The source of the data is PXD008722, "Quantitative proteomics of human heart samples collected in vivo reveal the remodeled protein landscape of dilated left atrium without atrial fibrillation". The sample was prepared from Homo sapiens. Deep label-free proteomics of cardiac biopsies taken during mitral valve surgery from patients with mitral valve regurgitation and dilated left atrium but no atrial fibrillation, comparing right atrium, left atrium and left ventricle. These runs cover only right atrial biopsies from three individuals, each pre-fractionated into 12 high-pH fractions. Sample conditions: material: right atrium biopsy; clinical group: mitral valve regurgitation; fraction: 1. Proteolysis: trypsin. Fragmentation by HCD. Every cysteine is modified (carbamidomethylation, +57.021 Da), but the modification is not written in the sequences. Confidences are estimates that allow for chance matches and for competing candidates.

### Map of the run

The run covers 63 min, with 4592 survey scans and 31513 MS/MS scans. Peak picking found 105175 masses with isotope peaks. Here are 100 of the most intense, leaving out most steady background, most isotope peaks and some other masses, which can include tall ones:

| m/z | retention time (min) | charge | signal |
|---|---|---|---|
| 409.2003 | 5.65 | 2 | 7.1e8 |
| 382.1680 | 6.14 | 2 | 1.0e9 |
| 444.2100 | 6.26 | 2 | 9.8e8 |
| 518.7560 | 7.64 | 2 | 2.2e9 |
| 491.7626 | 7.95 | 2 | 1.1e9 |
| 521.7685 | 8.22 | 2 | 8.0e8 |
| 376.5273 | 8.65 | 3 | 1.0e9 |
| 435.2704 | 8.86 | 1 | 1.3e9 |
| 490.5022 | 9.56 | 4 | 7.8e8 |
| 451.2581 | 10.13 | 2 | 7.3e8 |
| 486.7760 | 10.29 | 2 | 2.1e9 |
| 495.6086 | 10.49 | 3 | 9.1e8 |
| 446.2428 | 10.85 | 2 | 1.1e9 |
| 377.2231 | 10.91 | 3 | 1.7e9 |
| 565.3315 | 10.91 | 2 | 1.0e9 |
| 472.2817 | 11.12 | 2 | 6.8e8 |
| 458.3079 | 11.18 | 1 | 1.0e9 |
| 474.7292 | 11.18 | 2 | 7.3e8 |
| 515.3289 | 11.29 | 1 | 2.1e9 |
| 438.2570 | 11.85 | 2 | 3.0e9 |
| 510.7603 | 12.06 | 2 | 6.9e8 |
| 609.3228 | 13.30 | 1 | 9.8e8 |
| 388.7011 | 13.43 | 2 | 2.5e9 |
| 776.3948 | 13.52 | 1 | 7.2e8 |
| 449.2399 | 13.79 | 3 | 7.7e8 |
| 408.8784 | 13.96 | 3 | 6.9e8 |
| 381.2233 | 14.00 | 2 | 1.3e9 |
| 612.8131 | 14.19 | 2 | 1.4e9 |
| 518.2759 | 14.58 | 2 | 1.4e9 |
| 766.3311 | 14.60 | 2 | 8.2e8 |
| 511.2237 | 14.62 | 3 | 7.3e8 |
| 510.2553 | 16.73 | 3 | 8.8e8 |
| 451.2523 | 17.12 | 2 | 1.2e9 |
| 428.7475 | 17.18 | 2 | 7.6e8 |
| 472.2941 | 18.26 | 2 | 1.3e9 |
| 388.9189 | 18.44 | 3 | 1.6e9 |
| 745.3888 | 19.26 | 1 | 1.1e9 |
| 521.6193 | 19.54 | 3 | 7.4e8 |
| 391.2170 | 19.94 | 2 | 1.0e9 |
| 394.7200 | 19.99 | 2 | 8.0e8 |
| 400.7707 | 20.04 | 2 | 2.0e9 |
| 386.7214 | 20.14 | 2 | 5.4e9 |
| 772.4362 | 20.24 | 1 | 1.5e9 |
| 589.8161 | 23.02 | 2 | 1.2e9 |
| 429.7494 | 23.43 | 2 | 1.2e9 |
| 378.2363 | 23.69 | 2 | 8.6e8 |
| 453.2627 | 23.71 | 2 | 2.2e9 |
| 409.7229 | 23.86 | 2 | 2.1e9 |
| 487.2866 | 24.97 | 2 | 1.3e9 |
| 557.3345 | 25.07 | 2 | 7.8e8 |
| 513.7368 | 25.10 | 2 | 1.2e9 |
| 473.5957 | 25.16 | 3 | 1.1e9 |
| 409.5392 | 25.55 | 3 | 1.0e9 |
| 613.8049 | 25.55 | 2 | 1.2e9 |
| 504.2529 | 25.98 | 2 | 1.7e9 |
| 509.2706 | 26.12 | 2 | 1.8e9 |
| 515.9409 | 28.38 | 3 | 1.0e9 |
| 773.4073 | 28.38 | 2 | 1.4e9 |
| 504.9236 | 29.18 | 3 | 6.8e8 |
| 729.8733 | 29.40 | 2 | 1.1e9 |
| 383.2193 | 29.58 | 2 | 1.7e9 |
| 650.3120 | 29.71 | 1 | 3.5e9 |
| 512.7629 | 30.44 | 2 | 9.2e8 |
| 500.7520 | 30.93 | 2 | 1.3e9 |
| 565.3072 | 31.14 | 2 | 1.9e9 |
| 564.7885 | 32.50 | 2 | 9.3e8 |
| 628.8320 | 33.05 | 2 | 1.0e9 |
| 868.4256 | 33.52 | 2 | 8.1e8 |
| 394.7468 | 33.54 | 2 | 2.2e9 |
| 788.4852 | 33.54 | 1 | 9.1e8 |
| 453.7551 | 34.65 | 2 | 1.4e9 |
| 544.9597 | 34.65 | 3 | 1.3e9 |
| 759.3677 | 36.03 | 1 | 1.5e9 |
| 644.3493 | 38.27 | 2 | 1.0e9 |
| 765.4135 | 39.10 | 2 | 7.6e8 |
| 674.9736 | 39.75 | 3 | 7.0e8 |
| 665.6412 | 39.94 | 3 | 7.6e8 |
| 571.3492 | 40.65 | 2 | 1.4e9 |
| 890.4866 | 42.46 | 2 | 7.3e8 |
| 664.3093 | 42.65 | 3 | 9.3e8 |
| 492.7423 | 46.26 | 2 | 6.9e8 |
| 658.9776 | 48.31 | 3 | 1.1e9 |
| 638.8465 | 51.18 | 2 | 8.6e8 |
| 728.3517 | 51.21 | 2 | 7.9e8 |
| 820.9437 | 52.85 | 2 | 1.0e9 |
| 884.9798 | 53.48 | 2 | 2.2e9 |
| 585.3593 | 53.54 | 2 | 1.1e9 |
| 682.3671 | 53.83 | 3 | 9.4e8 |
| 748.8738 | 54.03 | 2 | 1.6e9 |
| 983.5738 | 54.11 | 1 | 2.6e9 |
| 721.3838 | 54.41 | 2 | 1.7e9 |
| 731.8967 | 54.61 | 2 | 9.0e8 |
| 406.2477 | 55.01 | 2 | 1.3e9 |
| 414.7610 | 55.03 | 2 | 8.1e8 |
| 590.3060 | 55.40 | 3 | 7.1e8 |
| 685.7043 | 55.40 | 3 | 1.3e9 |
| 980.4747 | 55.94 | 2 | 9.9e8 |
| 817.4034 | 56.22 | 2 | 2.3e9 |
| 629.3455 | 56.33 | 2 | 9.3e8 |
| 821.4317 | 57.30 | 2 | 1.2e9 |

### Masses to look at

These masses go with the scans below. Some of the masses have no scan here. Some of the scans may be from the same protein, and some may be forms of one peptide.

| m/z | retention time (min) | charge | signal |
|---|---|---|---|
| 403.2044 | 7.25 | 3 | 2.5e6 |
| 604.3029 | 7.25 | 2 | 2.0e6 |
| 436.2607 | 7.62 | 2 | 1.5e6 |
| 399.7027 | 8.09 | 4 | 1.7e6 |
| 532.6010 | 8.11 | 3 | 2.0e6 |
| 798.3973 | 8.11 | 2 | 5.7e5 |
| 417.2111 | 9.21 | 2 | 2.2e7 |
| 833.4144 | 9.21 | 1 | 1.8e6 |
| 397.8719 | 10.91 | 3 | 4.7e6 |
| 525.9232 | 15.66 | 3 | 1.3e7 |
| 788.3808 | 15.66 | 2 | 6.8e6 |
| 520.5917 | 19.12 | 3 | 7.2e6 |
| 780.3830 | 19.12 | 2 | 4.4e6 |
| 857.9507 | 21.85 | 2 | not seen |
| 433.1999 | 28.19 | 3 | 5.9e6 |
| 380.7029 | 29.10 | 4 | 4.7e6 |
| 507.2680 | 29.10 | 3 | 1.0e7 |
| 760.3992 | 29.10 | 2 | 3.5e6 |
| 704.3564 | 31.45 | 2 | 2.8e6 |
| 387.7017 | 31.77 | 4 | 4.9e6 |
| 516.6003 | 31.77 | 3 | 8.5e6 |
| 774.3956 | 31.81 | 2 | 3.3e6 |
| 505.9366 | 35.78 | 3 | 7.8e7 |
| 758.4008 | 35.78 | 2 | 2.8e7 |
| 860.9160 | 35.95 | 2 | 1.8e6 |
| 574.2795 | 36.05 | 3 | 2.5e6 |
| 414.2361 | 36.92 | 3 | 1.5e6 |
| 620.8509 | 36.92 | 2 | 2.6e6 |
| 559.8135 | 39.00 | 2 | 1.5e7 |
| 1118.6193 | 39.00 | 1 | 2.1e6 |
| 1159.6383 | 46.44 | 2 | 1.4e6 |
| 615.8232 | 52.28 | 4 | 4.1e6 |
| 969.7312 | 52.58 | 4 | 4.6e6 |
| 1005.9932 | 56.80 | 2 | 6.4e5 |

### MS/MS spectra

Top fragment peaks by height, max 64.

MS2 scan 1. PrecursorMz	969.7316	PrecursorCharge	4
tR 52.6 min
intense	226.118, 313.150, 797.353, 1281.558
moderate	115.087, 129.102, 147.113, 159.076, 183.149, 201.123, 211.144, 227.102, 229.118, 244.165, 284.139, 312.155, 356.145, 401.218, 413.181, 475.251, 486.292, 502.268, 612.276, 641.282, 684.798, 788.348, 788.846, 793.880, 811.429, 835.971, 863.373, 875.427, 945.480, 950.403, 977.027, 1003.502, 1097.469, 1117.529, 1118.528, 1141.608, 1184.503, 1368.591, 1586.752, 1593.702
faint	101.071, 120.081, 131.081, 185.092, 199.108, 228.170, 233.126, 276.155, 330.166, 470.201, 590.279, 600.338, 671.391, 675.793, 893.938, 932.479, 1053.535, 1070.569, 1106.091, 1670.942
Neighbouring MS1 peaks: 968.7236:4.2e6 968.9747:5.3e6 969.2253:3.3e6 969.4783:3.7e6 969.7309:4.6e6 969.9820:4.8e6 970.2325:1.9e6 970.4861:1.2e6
Marked peaks: 101.071 -> Q immonium; 120.081 -> F immonium; 129.102 -> y1-H2O; 147.113 -> y1; 183.149 -> LP-CO internal; 185.092 -> PS internal; 199.108 -> TP internal; 201.123 -> a2; 211.144 -> LP internal; 226.118 -> PQ internal; 229.118 -> b2; 244.165 -> y2; 284.139 -> PW internal; 312.155 -> b3-H2O; 313.150 -> PQS internal; 330.166 -> b3; 413.181 -> PWE internal; 470.201 -> PWEG internal; 475.251 -> y5; 590.279 -> b5; 612.276 -> PWEGAA internal; 641.282 -> y13^2; 675.793 -> y14-H2O^2; 684.798 -> y14^2; 788.348 -> y8-H2O; 788.846 -> y16-NH3^2; 797.353 -> y16^2; 835.971 -> b15^2; 863.373 -> y9; 950.403 -> y10; 1070.569 -> b19^2; 1097.469 -> y11; 1106.091 -> b20^2; 1141.608 -> b21^2; 1184.503 -> y12; 1281.558 -> y13; 1368.591 -> y14; 1593.702 -> y16; 1670.942 -> b15
Matches: {"EVTPYIKKPSLVSDLPWEGAAPQSPSFSGSEDSGSPK selected as M+1": "90%"}

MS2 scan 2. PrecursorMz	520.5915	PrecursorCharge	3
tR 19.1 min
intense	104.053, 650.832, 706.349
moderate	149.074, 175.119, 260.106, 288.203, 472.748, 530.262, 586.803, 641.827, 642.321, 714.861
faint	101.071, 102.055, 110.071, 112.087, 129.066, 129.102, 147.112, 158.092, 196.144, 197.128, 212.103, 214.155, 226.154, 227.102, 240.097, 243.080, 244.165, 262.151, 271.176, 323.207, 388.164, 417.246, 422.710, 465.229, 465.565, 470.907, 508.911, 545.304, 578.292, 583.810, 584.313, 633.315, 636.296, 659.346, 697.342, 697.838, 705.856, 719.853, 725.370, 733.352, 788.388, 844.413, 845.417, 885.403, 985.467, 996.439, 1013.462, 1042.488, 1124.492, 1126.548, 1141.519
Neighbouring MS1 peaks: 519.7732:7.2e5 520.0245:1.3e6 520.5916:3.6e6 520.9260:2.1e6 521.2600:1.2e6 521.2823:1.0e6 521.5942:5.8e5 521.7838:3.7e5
Marked peaks: 101.071 -> Q immonium; 102.055 -> E immonium; 104.053 -> M immonium; 112.087 -> R-NH3 immonium; 158.092 -> y1-NH3; 175.119 -> y1; 243.080 -> b2-NH3; 260.106 -> b2; 271.176 -> y2-NH3; 288.203 -> y2; 388.164 -> b3; 417.246 -> y3; 472.748 -> y7^2; 530.262 -> y8^2; 545.304 -> y4; 578.292 -> y9-NH3^2; 586.803 -> y9^2; 641.827 -> y10-H2O^2; 642.321 -> y5-NH3; 650.832 -> y10^2; 659.346 -> y5; 705.856 -> y11-H2O^2; 706.349 -> y11-NH3^2; 714.861 -> y11^2; 788.388 -> y6; 1042.488 -> y8-NH3
Matches: {"MQQLDRENQELR": "99%"}

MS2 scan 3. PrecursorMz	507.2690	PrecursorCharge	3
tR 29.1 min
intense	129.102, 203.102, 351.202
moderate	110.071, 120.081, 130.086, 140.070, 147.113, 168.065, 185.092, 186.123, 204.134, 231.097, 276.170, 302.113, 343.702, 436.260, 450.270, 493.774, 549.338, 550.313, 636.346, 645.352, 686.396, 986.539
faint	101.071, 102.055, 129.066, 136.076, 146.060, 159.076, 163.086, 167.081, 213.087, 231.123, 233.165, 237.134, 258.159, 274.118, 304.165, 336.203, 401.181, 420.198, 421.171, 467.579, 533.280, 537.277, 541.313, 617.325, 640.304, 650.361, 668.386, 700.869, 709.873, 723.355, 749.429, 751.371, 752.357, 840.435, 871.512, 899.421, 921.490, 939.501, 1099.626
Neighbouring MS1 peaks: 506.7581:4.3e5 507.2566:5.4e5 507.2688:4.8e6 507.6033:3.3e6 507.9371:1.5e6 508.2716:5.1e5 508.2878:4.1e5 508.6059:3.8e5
Marked peaks: 102.055 -> E immonium; 110.071 -> H immonium; 120.081 -> F immonium; 129.102 -> y1-H2O; 130.086 -> y1-NH3; 147.113 -> y1; 186.123 -> y2-H2O; 203.102 -> a2; 204.134 -> y2; 213.087 -> b2-H2O; 231.097 -> b2; 237.134 -> HV internal; 276.170 -> W[Trp->Kynurenin]L-CO internal; 304.165 -> W[Trp->Kynurenin]L internal; 336.203 -> HVV internal; 343.702 -> y6^2; 351.202 -> y3; 421.171 -> b3; 436.260 -> y8^2; 450.270 -> y4; 493.774 -> y9^2; 541.313 -> y10-H2O^2; 549.338 -> y5; 550.313 -> y10^2; 636.346 -> y11-H2O^2; 645.352 -> y11^2; 686.396 -> y6; 700.869 -> y12-H2O^2; 709.873 -> y12^2; 871.512 -> y8; 986.539 -> y9; 1099.626 -> y10
Matches: {"TEW[Trp->Kynurenin]LDGKHVVFGK": "90%"}

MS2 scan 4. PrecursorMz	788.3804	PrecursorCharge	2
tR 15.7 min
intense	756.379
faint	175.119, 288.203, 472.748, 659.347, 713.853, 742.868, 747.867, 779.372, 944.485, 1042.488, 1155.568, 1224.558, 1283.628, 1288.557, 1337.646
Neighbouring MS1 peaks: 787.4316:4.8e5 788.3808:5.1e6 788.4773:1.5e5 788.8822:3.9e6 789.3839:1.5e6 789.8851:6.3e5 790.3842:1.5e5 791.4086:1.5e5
Compared with scan 2, this peptide measures about 15.99 Da heavier. Shared peaks include scan 2's y1, y2, y5 and y7^2.
Marked peaks: 175.119 -> y1; 288.203 -> y2; 472.748 -> y7^2; 659.347 -> y5; 756.379 -> prec-CH4SO^2; 779.372 -> prec-H2O^2; 944.485 -> y7; 1042.488 -> y8-NH3; 1155.568 -> y9-NH3; 1224.558 -> b10-CH4SO; 1283.628 -> y10-NH3; 1288.557 -> b10; 1337.646 -> b11-CH4SO
Matches: {"M[Oxidation]QQLDRENQELR": "90%"}

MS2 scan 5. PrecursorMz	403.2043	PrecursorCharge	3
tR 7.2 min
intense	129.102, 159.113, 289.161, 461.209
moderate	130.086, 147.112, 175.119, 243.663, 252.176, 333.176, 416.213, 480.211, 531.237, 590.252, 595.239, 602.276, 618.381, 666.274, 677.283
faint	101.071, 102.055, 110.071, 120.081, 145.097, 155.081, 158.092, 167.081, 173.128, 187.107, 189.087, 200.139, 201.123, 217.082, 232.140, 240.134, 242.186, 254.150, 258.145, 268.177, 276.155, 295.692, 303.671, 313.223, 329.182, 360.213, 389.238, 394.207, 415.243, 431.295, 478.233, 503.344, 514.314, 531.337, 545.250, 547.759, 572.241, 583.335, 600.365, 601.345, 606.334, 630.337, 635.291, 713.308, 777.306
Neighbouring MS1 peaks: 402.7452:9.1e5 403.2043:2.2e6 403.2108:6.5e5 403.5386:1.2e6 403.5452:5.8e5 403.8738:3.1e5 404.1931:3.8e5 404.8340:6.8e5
Marked peaks: 101.071 -> Q immonium; 102.055 -> E immonium; 129.102 -> y1-H2O; 130.086 -> y1-NH3; 147.112 -> y1; 242.186 -> b2; 258.145 -> y2-H2O; 276.155 -> y2; 313.223 -> b3; 333.176 -> y3; 416.213 -> y4-CH4SO; 480.211 -> y4; 531.237 -> y5-CH4SO; 547.759 -> y10^2; 595.239 -> y5; 602.276 -> y6-CH4SO; 666.274 -> y6; 777.306 -> y7-NH3
Matches: {"LKATQADM[Oxidation]GEK": "99%"}

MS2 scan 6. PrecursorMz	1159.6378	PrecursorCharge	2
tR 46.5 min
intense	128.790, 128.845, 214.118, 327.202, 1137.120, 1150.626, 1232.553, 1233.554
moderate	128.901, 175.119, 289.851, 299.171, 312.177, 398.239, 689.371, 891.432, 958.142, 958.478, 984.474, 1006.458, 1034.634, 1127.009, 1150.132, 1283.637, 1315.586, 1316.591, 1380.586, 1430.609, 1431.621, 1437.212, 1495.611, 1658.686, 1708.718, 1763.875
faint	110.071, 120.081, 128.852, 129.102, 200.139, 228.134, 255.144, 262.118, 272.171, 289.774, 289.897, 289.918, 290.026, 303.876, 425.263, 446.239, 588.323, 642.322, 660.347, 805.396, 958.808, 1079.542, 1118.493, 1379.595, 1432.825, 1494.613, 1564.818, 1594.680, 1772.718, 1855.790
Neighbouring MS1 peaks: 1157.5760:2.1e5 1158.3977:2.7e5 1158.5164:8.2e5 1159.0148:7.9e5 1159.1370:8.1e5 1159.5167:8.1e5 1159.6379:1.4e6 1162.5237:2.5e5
Marked peaks: no assignments
Matches: unidentified

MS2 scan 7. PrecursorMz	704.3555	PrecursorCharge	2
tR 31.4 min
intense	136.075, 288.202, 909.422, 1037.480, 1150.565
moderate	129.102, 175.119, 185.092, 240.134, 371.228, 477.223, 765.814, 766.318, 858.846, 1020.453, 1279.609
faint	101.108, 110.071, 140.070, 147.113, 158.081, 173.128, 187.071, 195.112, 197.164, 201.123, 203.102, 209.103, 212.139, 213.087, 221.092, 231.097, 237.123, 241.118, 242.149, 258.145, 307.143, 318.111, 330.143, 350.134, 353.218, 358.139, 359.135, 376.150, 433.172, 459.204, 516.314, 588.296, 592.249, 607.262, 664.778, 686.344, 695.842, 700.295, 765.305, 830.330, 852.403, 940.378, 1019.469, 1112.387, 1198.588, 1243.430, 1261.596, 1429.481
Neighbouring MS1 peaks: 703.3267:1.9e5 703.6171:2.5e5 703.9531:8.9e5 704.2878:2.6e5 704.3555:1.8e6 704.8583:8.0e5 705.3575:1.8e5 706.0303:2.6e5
Marked peaks: 101.108 -> a1; 175.119 -> y1; 240.134 -> b2-H2O; 241.118 -> b2-NH3; 242.149 -> IQ internal; 258.145 -> b2; 353.218 -> b3-H2O; 371.228 -> b3; 477.223 -> y4; 592.249 -> y5; 686.344 -> b6-NH3; 695.842 -> prec-NH3^2; 852.403 -> y7; 909.422 -> y8; 1019.469 -> y9-H2O; 1020.453 -> y9-NH3; 1037.480 -> y9; 1150.565 -> y10; 1261.596 -> y11-H2O; 1279.609 -> y11
Matches: {"KEIQGFLDCAAR": "99%"}

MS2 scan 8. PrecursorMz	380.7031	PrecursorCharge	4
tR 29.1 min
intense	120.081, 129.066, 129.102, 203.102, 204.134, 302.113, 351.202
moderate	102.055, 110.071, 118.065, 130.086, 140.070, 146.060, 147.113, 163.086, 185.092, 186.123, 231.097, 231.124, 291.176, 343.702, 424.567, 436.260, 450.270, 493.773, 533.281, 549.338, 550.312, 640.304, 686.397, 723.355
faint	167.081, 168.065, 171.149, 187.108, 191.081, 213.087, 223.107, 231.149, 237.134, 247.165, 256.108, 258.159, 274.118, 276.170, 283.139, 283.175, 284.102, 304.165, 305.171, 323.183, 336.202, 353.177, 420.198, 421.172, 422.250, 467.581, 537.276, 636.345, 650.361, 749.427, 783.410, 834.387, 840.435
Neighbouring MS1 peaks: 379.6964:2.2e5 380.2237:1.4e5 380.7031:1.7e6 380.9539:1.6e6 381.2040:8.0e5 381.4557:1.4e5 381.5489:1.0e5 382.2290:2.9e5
The same neutral mass as scan 3, in a different charge state and at about the same time. Recurring here: scan 3's y3, y4, y5, y6, y6^2, y8^2, y9^2 and y10^2.
Marked peaks: 102.055 -> E immonium; 110.071 -> H immonium; 120.081 -> F immonium; 129.102 -> y1-H2O; 130.086 -> y1-NH3; 147.113 -> y1; 186.123 -> y2-H2O; 187.108 -> y2-NH3; 203.102 -> a2; 204.134 -> y2; 213.087 -> b2-H2O; 231.097 -> b2; 237.134 -> HV internal; 276.170 -> W[Trp->Kynurenin]L-CO internal; 291.176 -> y8^3; 304.165 -> W[Trp->Kynurenin]L internal; 323.183 -> GKH internal; 336.202 -> HVV internal; 343.702 -> y6^2; 351.202 -> y3; 421.172 -> b3; 422.250 -> GKHV internal; 436.260 -> y8^2; 450.270 -> y4; 493.773 -> y9^2; 549.338 -> y5; 550.312 -> y10^2; 636.345 -> y11-H2O^2; 686.397 -> y6
Matches: {"TEW[Trp->Kynurenin]LDGKHVVFGK": "90%"}

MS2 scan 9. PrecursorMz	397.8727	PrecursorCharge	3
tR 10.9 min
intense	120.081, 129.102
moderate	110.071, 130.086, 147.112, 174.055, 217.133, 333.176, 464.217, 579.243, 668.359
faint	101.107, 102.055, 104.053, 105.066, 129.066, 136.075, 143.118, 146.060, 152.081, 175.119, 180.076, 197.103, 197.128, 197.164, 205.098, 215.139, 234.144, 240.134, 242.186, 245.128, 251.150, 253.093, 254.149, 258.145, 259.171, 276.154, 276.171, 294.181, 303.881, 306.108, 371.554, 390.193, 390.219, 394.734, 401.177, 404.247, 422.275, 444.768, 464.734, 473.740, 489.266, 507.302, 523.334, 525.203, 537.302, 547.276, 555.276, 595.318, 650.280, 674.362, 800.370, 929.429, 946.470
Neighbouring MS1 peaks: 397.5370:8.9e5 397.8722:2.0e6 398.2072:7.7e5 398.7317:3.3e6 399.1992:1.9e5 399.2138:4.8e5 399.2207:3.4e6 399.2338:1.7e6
Compared with scan 5, the neutral mass is about 15.99 Da lighter. The peaks in common include scan 5's b2, y1, y2 and y3. Moved by the same mass: that scan's y4 to 464.217, y5 to 579.243, y6 to 650.280.
Marked peaks: 101.107 -> K immonium; 102.055 -> E immonium; 104.053 -> M immonium; 129.102 -> y1-H2O; 130.086 -> y1-NH3; 147.112 -> y1; 242.186 -> b2; 258.145 -> y2-H2O; 276.154 -> y2; 333.176 -> y3; 464.217 -> y4; 579.243 -> y5; 650.280 -> y6
Matches: {"LKATQADMGEK": "99%"}

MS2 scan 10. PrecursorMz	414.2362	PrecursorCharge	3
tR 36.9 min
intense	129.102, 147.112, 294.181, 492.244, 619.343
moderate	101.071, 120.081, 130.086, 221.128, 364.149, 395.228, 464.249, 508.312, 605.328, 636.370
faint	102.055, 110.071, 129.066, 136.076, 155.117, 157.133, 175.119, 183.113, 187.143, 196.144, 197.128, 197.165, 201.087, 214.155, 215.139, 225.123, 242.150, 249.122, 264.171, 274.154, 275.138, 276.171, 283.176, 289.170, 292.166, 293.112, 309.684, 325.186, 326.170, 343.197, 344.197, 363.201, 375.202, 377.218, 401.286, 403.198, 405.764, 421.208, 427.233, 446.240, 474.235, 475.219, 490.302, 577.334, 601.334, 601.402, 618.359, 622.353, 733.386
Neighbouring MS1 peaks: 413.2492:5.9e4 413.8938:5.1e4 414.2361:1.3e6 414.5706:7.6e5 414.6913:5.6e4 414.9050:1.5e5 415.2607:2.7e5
Marked peaks: 101.071 -> Q immonium; 102.055 -> E immonium; 120.081 -> F immonium; 129.102 -> y1-H2O; 130.086 -> y1-NH3; 136.076 -> Y immonium; 147.112 -> y1; 187.143 -> LT-CO internal; 197.128 -> LT-H2O internal; 201.087 -> EA internal; 214.155 -> IQ-CO internal; 215.139 -> LT internal; 221.128 -> TF-CO internal; 242.150 -> IQ internal; 249.122 -> TF internal; 264.171 -> a2; 274.154 -> b2-H2O; 275.138 -> b2-NH3; 276.171 -> y2-H2O; 292.166 -> b2; 293.112 -> YE internal; 294.181 -> y2; 309.684 -> y5-H2O^2; 325.186 -> QLT-H2O internal; 343.197 -> QLT internal; 364.149 -> YEA internal; 377.218 -> y3-H2O; 395.228 -> y3; 403.198 -> b3-H2O; 421.208 -> b3; 464.249 -> a4; 474.235 -> b4-H2O; 475.219 -> b4-NH3; 490.302 -> y4-H2O; 492.244 -> b4; 508.312 -> y4; 577.334 -> a5; 605.328 -> b5; 618.359 -> y5-H2O; 619.343 -> y5-NH3; 636.370 -> y5; 733.386 -> b6
Matches: {"KYEAIQLTFK": "99%"}

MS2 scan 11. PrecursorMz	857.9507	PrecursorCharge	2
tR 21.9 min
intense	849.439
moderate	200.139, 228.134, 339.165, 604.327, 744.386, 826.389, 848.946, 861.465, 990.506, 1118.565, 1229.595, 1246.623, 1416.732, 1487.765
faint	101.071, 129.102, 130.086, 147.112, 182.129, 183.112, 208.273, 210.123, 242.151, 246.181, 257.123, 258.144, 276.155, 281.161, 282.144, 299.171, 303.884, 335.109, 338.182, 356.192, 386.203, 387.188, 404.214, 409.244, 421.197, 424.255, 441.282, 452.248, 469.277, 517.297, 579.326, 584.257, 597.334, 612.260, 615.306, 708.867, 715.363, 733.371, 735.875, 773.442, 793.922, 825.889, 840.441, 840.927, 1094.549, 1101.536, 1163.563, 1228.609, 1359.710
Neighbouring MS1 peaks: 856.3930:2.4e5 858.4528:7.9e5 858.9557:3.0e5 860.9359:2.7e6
Marked peaks: 101.071 -> a1; 129.102 -> y1-H2O; 130.086 -> y1-NH3; 147.112 -> y1; 200.139 -> a2; 210.123 -> b2-H2O; 228.134 -> b2; 242.151 -> LQ internal; 257.123 -> QQ internal; 258.144 -> y2-H2O; 276.155 -> y2; 281.161 -> b3-H2O; 282.144 -> b3-NH3; 299.171 -> b3; 338.182 -> b4-H2O; 339.165 -> b4-NH3; 356.192 -> b4; 386.203 -> y3-H2O; 387.188 -> y3-NH3; 404.214 -> y3; 441.282 -> a5; 452.248 -> b5-NH3; 469.277 -> b5; 517.297 -> y4; 579.326 -> b6-H2O; 597.334 -> b6; 604.327 -> y5; 615.306 -> y10-NH3^2; 708.867 -> y12^2; 715.363 -> y6-H2O; 733.371 -> y6; 735.875 -> y13-NH3^2; 744.386 -> y13^2; 793.922 -> y14^2; 848.946 -> prec-H2O^2; 849.439 -> prec-NH3^2; 861.465 -> y7; 990.506 -> y8; 1094.549 -> b10-NH3; 1101.536 -> y9-NH3; 1118.565 -> y9; 1228.609 -> y10-H2O; 1229.595 -> y10-NH3; 1246.623 -> y10; 1359.710 -> y11; 1416.732 -> y12; 1487.765 -> y13
Matches: {"QVAGLQQEKESLQEK": "99%"}

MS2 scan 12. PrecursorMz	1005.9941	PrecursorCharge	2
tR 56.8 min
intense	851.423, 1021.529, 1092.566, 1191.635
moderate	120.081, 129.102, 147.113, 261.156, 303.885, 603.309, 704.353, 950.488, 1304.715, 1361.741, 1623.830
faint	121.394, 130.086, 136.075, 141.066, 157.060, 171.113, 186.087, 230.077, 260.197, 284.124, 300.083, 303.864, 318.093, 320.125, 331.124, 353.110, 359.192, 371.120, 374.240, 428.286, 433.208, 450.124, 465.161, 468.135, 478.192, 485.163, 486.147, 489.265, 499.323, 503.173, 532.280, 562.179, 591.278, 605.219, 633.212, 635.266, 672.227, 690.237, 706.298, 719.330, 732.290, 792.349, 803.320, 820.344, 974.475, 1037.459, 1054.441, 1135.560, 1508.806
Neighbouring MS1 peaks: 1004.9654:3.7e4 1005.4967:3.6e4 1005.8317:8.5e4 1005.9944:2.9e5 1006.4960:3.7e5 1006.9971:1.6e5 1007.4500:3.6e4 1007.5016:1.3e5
Marked peaks: 120.081 -> F immonium; 129.102 -> y1-H2O; 130.086 -> y1-NH3; 147.113 -> y1; 171.113 -> GL internal; 186.087 -> b2; 230.077 -> NN[Deamidated] internal; 261.156 -> y2; 300.083 -> N[Deamidated]SD-H2O internal; 318.093 -> N[Deamidated]SD internal; 320.125 -> DFG internal; 331.124 -> TND internal; 371.120 -> b4-NH3; 374.240 -> y3; 433.208 -> DFGL internal; 465.161 -> N[Deamidated]SDF internal; 478.192 -> FTND internal; 485.163 -> b5-H2O; 486.147 -> b5-NH3; 489.265 -> y4; 503.173 -> b5; 603.309 -> y5; 633.212 -> b6-NH3; 690.237 -> b7-NH3; 704.353 -> y6; 792.349 -> a8; 803.320 -> b8-NH3; 820.344 -> b8; 851.423 -> y7; 950.488 -> y8; 1021.529 -> y9; 1092.566 -> y10; 1191.635 -> y11; 1304.715 -> y12; 1361.741 -> y13; 1508.806 -> y14; 1623.830 -> y15
Matches: {"ANN[Deamidated]SDFGLVAAVFTNDINK": "80%", "AN[Deamidated]NSDFGLVAAVFTNDINK": "15%"}
These differ only in where the modification sits.

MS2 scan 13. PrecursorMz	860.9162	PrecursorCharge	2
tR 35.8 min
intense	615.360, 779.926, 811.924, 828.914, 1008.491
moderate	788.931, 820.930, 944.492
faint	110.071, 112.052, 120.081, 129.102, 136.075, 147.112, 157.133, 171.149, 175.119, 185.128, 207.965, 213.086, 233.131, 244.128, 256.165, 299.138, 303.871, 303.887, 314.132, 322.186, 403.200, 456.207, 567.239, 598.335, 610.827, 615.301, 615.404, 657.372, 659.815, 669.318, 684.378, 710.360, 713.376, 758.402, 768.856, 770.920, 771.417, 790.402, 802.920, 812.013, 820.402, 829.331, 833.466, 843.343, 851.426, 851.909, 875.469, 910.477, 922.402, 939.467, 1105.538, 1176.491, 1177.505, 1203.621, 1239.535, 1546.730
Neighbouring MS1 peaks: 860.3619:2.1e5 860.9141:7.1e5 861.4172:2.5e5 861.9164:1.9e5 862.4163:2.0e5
Marked peaks: 120.081 -> F immonium; 157.133 -> a2; 175.119 -> y1; 185.128 -> b2; 256.165 -> b3; 322.186 -> y2; 403.200 -> b4; 456.207 -> y7^2; 598.335 -> y5-NH3; 610.827 -> y11-H3PO4^2; 615.360 -> y5; 659.815 -> y11^2; 684.378 -> y6-H3PO4; 713.376 -> b7; 768.856 -> y13^2; 811.924 -> prec-H3PO4^2; 828.914 -> prec-CH4SO^2; 851.909 -> prec-H2O^2; 875.469 -> b9-CH4SO; 910.477 -> y8-H3PO4; 939.467 -> b9; 1008.491 -> b10-H3PO4; 1105.538 -> b11-H3PO4; 1546.730 -> b14
Matches: {"ALAM[Oxidation]PGRPES[Phospho]PPVFR": "99%"}

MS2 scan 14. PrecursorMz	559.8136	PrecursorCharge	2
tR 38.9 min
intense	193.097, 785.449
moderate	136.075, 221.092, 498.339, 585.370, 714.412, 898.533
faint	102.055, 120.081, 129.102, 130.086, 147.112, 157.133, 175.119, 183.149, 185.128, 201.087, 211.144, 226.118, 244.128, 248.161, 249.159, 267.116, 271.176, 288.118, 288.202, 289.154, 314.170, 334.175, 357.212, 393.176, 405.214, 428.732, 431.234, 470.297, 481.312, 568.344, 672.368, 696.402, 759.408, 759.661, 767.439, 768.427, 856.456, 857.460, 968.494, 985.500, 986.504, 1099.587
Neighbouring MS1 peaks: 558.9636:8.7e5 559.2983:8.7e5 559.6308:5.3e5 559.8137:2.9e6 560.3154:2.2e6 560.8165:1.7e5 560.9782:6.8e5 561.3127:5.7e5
Marked peaks: 102.055 -> E immonium; 136.075 -> Y immonium; 157.133 -> IA-CO internal; 175.119 -> y1; 183.149 -> PI-CO internal; 185.128 -> IA internal; 193.097 -> a2; 201.087 -> AE internal; 211.144 -> PI internal; 221.092 -> b2; 271.176 -> y2-NH3; 288.118 -> AES internal; 288.202 -> y2; 314.170 -> IAE internal; 334.175 -> b3; 405.214 -> b4; 481.312 -> y4-NH3; 498.339 -> y4; 568.344 -> y5-NH3; 585.370 -> y5; 696.402 -> y6-H2O; 714.412 -> y6; 767.439 -> y7-H2O; 768.427 -> y7-NH3; 785.449 -> y7; 898.533 -> y8
Matches: {"GYIAESPILR": "99%"}

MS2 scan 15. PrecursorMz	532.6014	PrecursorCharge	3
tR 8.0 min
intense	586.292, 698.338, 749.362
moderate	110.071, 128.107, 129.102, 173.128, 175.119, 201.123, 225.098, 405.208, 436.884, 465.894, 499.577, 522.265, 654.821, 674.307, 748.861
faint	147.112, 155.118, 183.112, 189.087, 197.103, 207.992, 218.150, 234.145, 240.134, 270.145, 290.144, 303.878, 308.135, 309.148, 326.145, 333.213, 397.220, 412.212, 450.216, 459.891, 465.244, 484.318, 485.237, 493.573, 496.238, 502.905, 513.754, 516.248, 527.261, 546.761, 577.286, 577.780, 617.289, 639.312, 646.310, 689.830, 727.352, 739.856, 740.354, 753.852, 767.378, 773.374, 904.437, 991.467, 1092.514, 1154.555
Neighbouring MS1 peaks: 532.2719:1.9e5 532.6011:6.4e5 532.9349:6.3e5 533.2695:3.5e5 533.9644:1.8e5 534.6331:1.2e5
Marked peaks: 110.071 -> H immonium; 173.128 -> a2; 175.119 -> y1; 183.112 -> b2-H2O; 189.087 -> TS internal; 197.103 -> SH-CO internal; 201.123 -> b2; 225.098 -> SH internal; 270.145 -> b3-H2O; 308.135 -> TSH-H2O internal; 309.148 -> y5^2; 326.145 -> TSH internal; 405.208 -> y3; 412.212 -> b7^2; 436.884 -> y11^3; 465.244 -> y8^2; 465.894 -> y12^3; 499.577 -> y13^3; 513.754 -> y9-NH3^2; 522.265 -> y9^2; 577.286 -> y10-H2O^2; 577.780 -> y10-NH3^2; 586.292 -> y10^2; 617.289 -> y5; 646.310 -> y11-NH3^2; 654.821 -> y11^2; 674.307 -> y6; 689.830 -> y12-NH3^2; 698.338 -> y12^2; 739.856 -> y13-H2O^2; 740.354 -> y13-NH3^2; 748.861 -> y13^2; 749.362 -> y13^2+i; 773.374 -> y7; 1154.555 -> y10-NH3
Matches: {"VTSHQNRVGPDTER": "99%"}

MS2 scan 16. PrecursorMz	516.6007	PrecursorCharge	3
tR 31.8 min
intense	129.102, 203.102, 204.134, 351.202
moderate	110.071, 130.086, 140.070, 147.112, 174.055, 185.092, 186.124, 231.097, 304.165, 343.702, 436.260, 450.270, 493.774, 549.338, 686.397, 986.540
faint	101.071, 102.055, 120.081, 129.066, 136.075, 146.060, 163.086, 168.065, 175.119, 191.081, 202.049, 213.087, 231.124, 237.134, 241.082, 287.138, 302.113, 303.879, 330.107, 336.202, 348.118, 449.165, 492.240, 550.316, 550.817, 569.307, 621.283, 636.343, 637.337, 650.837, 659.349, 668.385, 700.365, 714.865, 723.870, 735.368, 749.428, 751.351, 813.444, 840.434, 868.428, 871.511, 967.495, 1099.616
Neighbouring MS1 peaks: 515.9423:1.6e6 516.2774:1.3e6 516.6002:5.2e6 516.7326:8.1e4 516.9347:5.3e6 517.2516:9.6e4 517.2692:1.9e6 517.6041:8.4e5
Compared with scan 3, the neutral mass is about 28.00 Da heavier. The peaks in common include scan 3's y6, y6^2, y8, y8^2, y9, y9^2, y10 and y10^2. Shifted by that mass, divided by the ion's charge: that scan's b3 to 449.165, y11^2 to 659.349, y12^2 to 723.870.
Marked peaks: 102.055 -> E immonium; 110.071 -> H immonium; 120.081 -> F immonium; 129.102 -> y1-H2O; 130.086 -> y1-NH3; 147.112 -> y1; 186.124 -> y2-H2O; 203.102 -> a2; 204.134 -> y2; 213.087 -> b2-H2O; 231.097 -> b2; 237.134 -> HV internal; 304.165 -> VFG internal; 330.107 -> EW[Dioxidation]-H2O internal; 336.202 -> HVV internal; 343.702 -> y6^2; 348.118 -> EW[Dioxidation] internal; 351.202 -> y3; 436.260 -> y8^2; 449.165 -> b3; 450.270 -> y4; 493.774 -> y9^2; 549.338 -> y5; 550.316 -> y10^2; 550.817 -> y10^2+i; 650.837 -> y11-NH3^2; 659.349 -> y11^2; 686.397 -> y6; 714.865 -> y12-H2O^2; 723.870 -> y12^2; 871.511 -> y8; 986.540 -> y9; 1099.616 -> y10
Matches: {"TEW[Dioxidation]LDGKHVVFGK": "90%"}

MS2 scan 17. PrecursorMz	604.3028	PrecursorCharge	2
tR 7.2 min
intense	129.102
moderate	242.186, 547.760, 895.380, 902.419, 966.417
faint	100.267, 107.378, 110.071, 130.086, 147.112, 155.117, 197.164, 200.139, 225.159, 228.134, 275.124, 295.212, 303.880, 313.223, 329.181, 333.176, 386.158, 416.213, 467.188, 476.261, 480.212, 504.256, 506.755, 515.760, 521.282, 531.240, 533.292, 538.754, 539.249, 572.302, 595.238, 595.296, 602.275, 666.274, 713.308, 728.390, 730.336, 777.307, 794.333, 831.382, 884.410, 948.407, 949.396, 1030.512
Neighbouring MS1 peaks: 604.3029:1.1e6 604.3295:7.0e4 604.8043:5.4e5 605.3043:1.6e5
Same neutral mass as scan 5, at another charge and at about the same time. Shared peaks include scan 5's b2, b3, y1, y3, y4, y5, y6 and y10^2.
Marked peaks: 129.102 -> y1-H2O; 130.086 -> y1-NH3; 147.112 -> y1; 200.139 -> KA internal; 225.159 -> b2-NH3; 242.186 -> b2; 295.212 -> b3-H2O; 313.223 -> b3; 333.176 -> y3; 416.213 -> y4-CH4SO; 480.212 -> y4; 515.760 -> y10-CH4SO^2; 531.240 -> y5-CH4SO; 538.754 -> y10-H2O^2; 539.249 -> y10-NH3^2; 547.760 -> y10^2; 572.302 -> prec-CH4SO^2; 595.238 -> y5; 595.296 -> prec-H2O^2; 602.275 -> y6-CH4SO; 666.274 -> y6; 728.390 -> b7; 730.336 -> y7-CH4SO; 777.307 -> y7-NH3; 794.333 -> y7; 831.382 -> y8-CH4SO; 895.380 -> y8; 902.419 -> y9-CH4SO; 948.407 -> y9-H2O; 949.396 -> y9-NH3; 966.417 -> y9; 1030.512 -> y10-CH4SO
Matches: {"LKATQADM[Oxidation]GEK": "99%"}

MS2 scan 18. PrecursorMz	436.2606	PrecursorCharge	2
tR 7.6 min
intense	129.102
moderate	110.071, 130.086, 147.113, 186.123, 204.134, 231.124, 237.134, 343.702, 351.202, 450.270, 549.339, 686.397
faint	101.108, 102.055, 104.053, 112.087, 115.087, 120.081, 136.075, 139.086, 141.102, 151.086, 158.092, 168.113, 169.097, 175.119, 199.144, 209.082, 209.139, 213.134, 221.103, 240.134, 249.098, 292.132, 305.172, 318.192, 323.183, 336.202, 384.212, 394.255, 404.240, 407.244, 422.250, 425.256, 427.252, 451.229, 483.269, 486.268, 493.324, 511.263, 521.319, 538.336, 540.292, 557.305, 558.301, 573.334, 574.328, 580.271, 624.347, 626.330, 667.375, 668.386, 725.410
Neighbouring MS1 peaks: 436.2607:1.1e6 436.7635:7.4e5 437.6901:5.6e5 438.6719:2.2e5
Compared with scan 8, the neutral mass is about 648.28 Da lighter. Shared peaks include that scan's y1, y2, y3, y4, y5, y6 and y6^2.
Marked peaks: 101.108 -> K immonium; 110.071 -> H immonium; 120.081 -> F immonium; 129.102 -> y1-H2O; 130.086 -> y1-NH3; 147.113 -> y1; 168.113 -> b2-H2O; 169.097 -> b2-NH3; 186.123 -> b2; 199.144 -> VV internal; 204.134 -> y2; 209.139 -> HV-CO internal; 237.134 -> HV internal; 305.172 -> b3-H2O; 323.183 -> b3; 336.202 -> HVV internal; 343.702 -> y6^2; 351.202 -> y3; 394.255 -> a4; 404.240 -> b4-H2O; 422.250 -> b4; 427.252 -> prec-H2O^2; 450.270 -> y4; 483.269 -> HVVF internal; 493.324 -> a5; 521.319 -> b5; 549.339 -> y5; 668.386 -> b6; 686.397 -> y6; 725.410 -> b7
Matches: {"GKHVVFGK": "99%"}

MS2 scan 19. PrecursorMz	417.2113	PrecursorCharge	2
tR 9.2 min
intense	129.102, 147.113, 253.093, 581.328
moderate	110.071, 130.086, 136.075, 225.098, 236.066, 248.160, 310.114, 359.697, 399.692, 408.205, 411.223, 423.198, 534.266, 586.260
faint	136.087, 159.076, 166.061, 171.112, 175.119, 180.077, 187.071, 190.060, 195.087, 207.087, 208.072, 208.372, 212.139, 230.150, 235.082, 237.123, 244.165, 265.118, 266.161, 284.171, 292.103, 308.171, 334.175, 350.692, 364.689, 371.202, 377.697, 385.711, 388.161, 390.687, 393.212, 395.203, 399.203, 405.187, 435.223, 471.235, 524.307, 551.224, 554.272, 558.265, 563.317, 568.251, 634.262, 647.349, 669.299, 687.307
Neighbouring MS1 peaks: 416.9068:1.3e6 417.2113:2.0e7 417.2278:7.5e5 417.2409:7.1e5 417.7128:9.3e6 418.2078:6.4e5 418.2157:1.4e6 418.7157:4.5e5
Marked peaks: 110.071 -> H immonium; 129.102 -> y1-H2O; 130.086 -> y1-NH3; 136.075 -> Y immonium; 147.113 -> y1; 171.112 -> GL internal; 195.087 -> HG internal; 225.098 -> a2; 230.150 -> y2-H2O; 235.082 -> b2-H2O; 237.123 -> YT-CO internal; 248.160 -> y2; 253.093 -> b2; 265.118 -> YT internal; 292.103 -> b3-H2O; 308.171 -> HGL internal; 310.114 -> b3; 334.175 -> GLY internal; 350.692 -> y6-H2O^2; 359.697 -> y6^2; 393.212 -> y3-H2O; 395.203 -> a4; 405.187 -> b4-H2O; 408.205 -> prec-H2O^2; 411.223 -> y3; 423.198 -> b4; 435.223 -> GLYT internal; 471.235 -> HGLY internal; 524.307 -> y4; 558.265 -> a5; 563.317 -> y5-H2O; 568.251 -> b5-H2O; 581.328 -> y5; 586.260 -> b5; 669.299 -> b6-H2O; 687.307 -> b6
Matches: {"DHGLYTK": "99%"}

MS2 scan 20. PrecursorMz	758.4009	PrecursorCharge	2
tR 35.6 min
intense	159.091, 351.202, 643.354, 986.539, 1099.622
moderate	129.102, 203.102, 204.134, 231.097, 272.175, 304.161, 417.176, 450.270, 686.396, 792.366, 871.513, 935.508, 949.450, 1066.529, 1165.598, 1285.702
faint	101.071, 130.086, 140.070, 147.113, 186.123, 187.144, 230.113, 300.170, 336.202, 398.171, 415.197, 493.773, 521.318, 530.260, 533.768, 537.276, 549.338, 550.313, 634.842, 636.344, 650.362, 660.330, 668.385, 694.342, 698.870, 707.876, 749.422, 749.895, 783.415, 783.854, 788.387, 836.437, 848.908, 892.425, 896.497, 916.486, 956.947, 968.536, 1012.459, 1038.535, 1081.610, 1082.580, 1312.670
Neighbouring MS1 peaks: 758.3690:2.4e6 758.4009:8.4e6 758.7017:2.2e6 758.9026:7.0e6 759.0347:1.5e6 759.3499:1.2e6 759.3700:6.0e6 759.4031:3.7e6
Relative to scan 8, this peptide measures about 4.00 Da lighter. The peaks in common include scan 8's y1, y2, y3, y4, y5, y6, y9^2 and y10^2. Moved by the same mass: scan 8's b3 to 417.176.
Marked peaks: 129.102 -> y1-H2O; 130.086 -> y1-NH3; 147.113 -> y1; 159.091 -> W immonium; 186.123 -> y2-H2O; 203.102 -> a2; 204.134 -> y2; 231.097 -> b2; 272.175 -> WL-CO internal; 300.170 -> WL internal; 336.202 -> HVV internal; 351.202 -> y3; 415.197 -> WLD internal; 417.176 -> b3; 450.270 -> y4; 493.773 -> y9^2; 530.260 -> b4; 533.768 -> b9^2; 549.338 -> y5; 550.313 -> y10^2; 634.842 -> y11-NH3^2; 643.354 -> y11^2; 686.396 -> y6; 698.870 -> y12-H2O^2; 707.876 -> y12^2; 871.513 -> y8; 949.450 -> b8-H2O; 968.536 -> y9-H2O; 986.539 -> y9; 1038.535 -> a9; 1066.529 -> b9; 1081.610 -> y10-H2O; 1099.622 -> y10; 1165.598 -> b10; 1285.702 -> y11; 1312.670 -> b11
Matches: {"TEWLDGKHVVFGK": "99%"}

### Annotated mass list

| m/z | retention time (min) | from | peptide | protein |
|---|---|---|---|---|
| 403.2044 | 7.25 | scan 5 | LKATQADM[Oxidation]GEK | FYCO1 |
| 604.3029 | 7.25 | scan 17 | LKATQADM[Oxidation]GEK | FYCO1 |
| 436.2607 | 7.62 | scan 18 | GKHVVFGK | PPIA (or a close relative) |
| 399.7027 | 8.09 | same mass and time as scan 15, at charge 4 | VTSHQNRVGPDTER | UBA1 |
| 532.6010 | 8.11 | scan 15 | VTSHQNRVGPDTER | UBA1 |
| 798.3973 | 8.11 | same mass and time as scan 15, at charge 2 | VTSHQNRVGPDTER | UBA1 |
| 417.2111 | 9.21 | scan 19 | DHGLYTK | NMNAT3 |
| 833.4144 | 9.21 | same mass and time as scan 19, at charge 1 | DHGLYTK | NMNAT3 |
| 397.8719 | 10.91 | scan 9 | LKATQADMGEK | FYCO1 |
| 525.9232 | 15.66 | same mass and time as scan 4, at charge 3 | M[Oxidation]QQLDRENQELR | FYCO1 |
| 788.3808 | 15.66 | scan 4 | M[Oxidation]QQLDRENQELR | FYCO1 |
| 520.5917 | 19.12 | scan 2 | MQQLDRENQELR | FYCO1 |
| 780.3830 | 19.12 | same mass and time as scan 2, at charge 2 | MQQLDRENQELR | FYCO1 |
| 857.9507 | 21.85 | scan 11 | QVAGLQQEKESLQEK | FYCO1 |
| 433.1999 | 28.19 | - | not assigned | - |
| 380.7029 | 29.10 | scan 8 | TEW[Trp->Kynurenin]LDGKHVVFGK | PPIA |
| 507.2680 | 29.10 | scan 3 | TEW[Trp->Kynurenin]LDGKHVVFGK | PPIA |
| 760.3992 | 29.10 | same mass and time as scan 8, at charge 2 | TEW[Trp->Kynurenin]LDGKHVVFGK | PPIA |
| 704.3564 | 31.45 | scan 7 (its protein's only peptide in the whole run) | KEIQGFLDCAAR | CHCHD1 (rests on one peptide) |
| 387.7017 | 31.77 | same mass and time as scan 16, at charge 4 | TEW[Dioxidation]LDGKHVVFGK | PPIA |
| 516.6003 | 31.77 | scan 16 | TEW[Dioxidation]LDGKHVVFGK | PPIA |
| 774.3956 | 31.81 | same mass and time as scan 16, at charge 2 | TEW[Dioxidation]LDGKHVVFGK | PPIA |
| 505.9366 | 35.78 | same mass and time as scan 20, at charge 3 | TEWLDGKHVVFGK | PPIA |
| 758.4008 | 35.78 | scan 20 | TEWLDGKHVVFGK | PPIA |
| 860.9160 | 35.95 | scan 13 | ALAM[Oxidation]PGRPES[Phospho]PPVFR | KANK2 |
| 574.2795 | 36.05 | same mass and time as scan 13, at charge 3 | ALAM[Oxidation]PGRPES[Phospho]PPVFR | KANK2 |
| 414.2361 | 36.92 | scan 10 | KYEAIQLTFK | SMC3 |
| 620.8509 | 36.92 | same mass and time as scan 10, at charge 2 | KYEAIQLTFK | SMC3 |
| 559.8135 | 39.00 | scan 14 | GYIAESPILR | NMNAT3 |
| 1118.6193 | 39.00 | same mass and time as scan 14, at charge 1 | GYIAESPILR | NMNAT3 |
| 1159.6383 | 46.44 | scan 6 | not assigned | - |
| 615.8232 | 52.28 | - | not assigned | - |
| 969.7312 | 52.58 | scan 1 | EVTPYIKKPSLVSDLPWEGAAPQSPSFSGSEDSGSPK selected as M+1 | SNTB2 |
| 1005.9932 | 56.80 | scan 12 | ANN[Deamidated]SDFGLVAAVFTNDINK (site uncertain) | ALDH1A2 |

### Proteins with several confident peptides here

- Scans 2, 4, 5, 9, 11 and 17: 3 peptides of FYVE and coiled-coil domain-containing protein 1 (FYCO1, Q9BQS8). These scans cover residues 253-264, 950-964 and 1049-1059 of its 1478 residues.
- Scans 3, 8, 16, 18 and 20: 2 peptides of Peptidyl-prolyl cis-trans isomerase A (PPIA, P62937). These scans cover residues 119-131 of its 165 residues. 1 of the peptides could also come from a close relative.
- Scans 14 and 19: 2 peptides of Nicotinamide/nicotinic acid mononucleotide adenylyltransferase 3 (NMNAT3, Q96T66). These scans cover residues 174-183 and 229-235 of its 252 residues.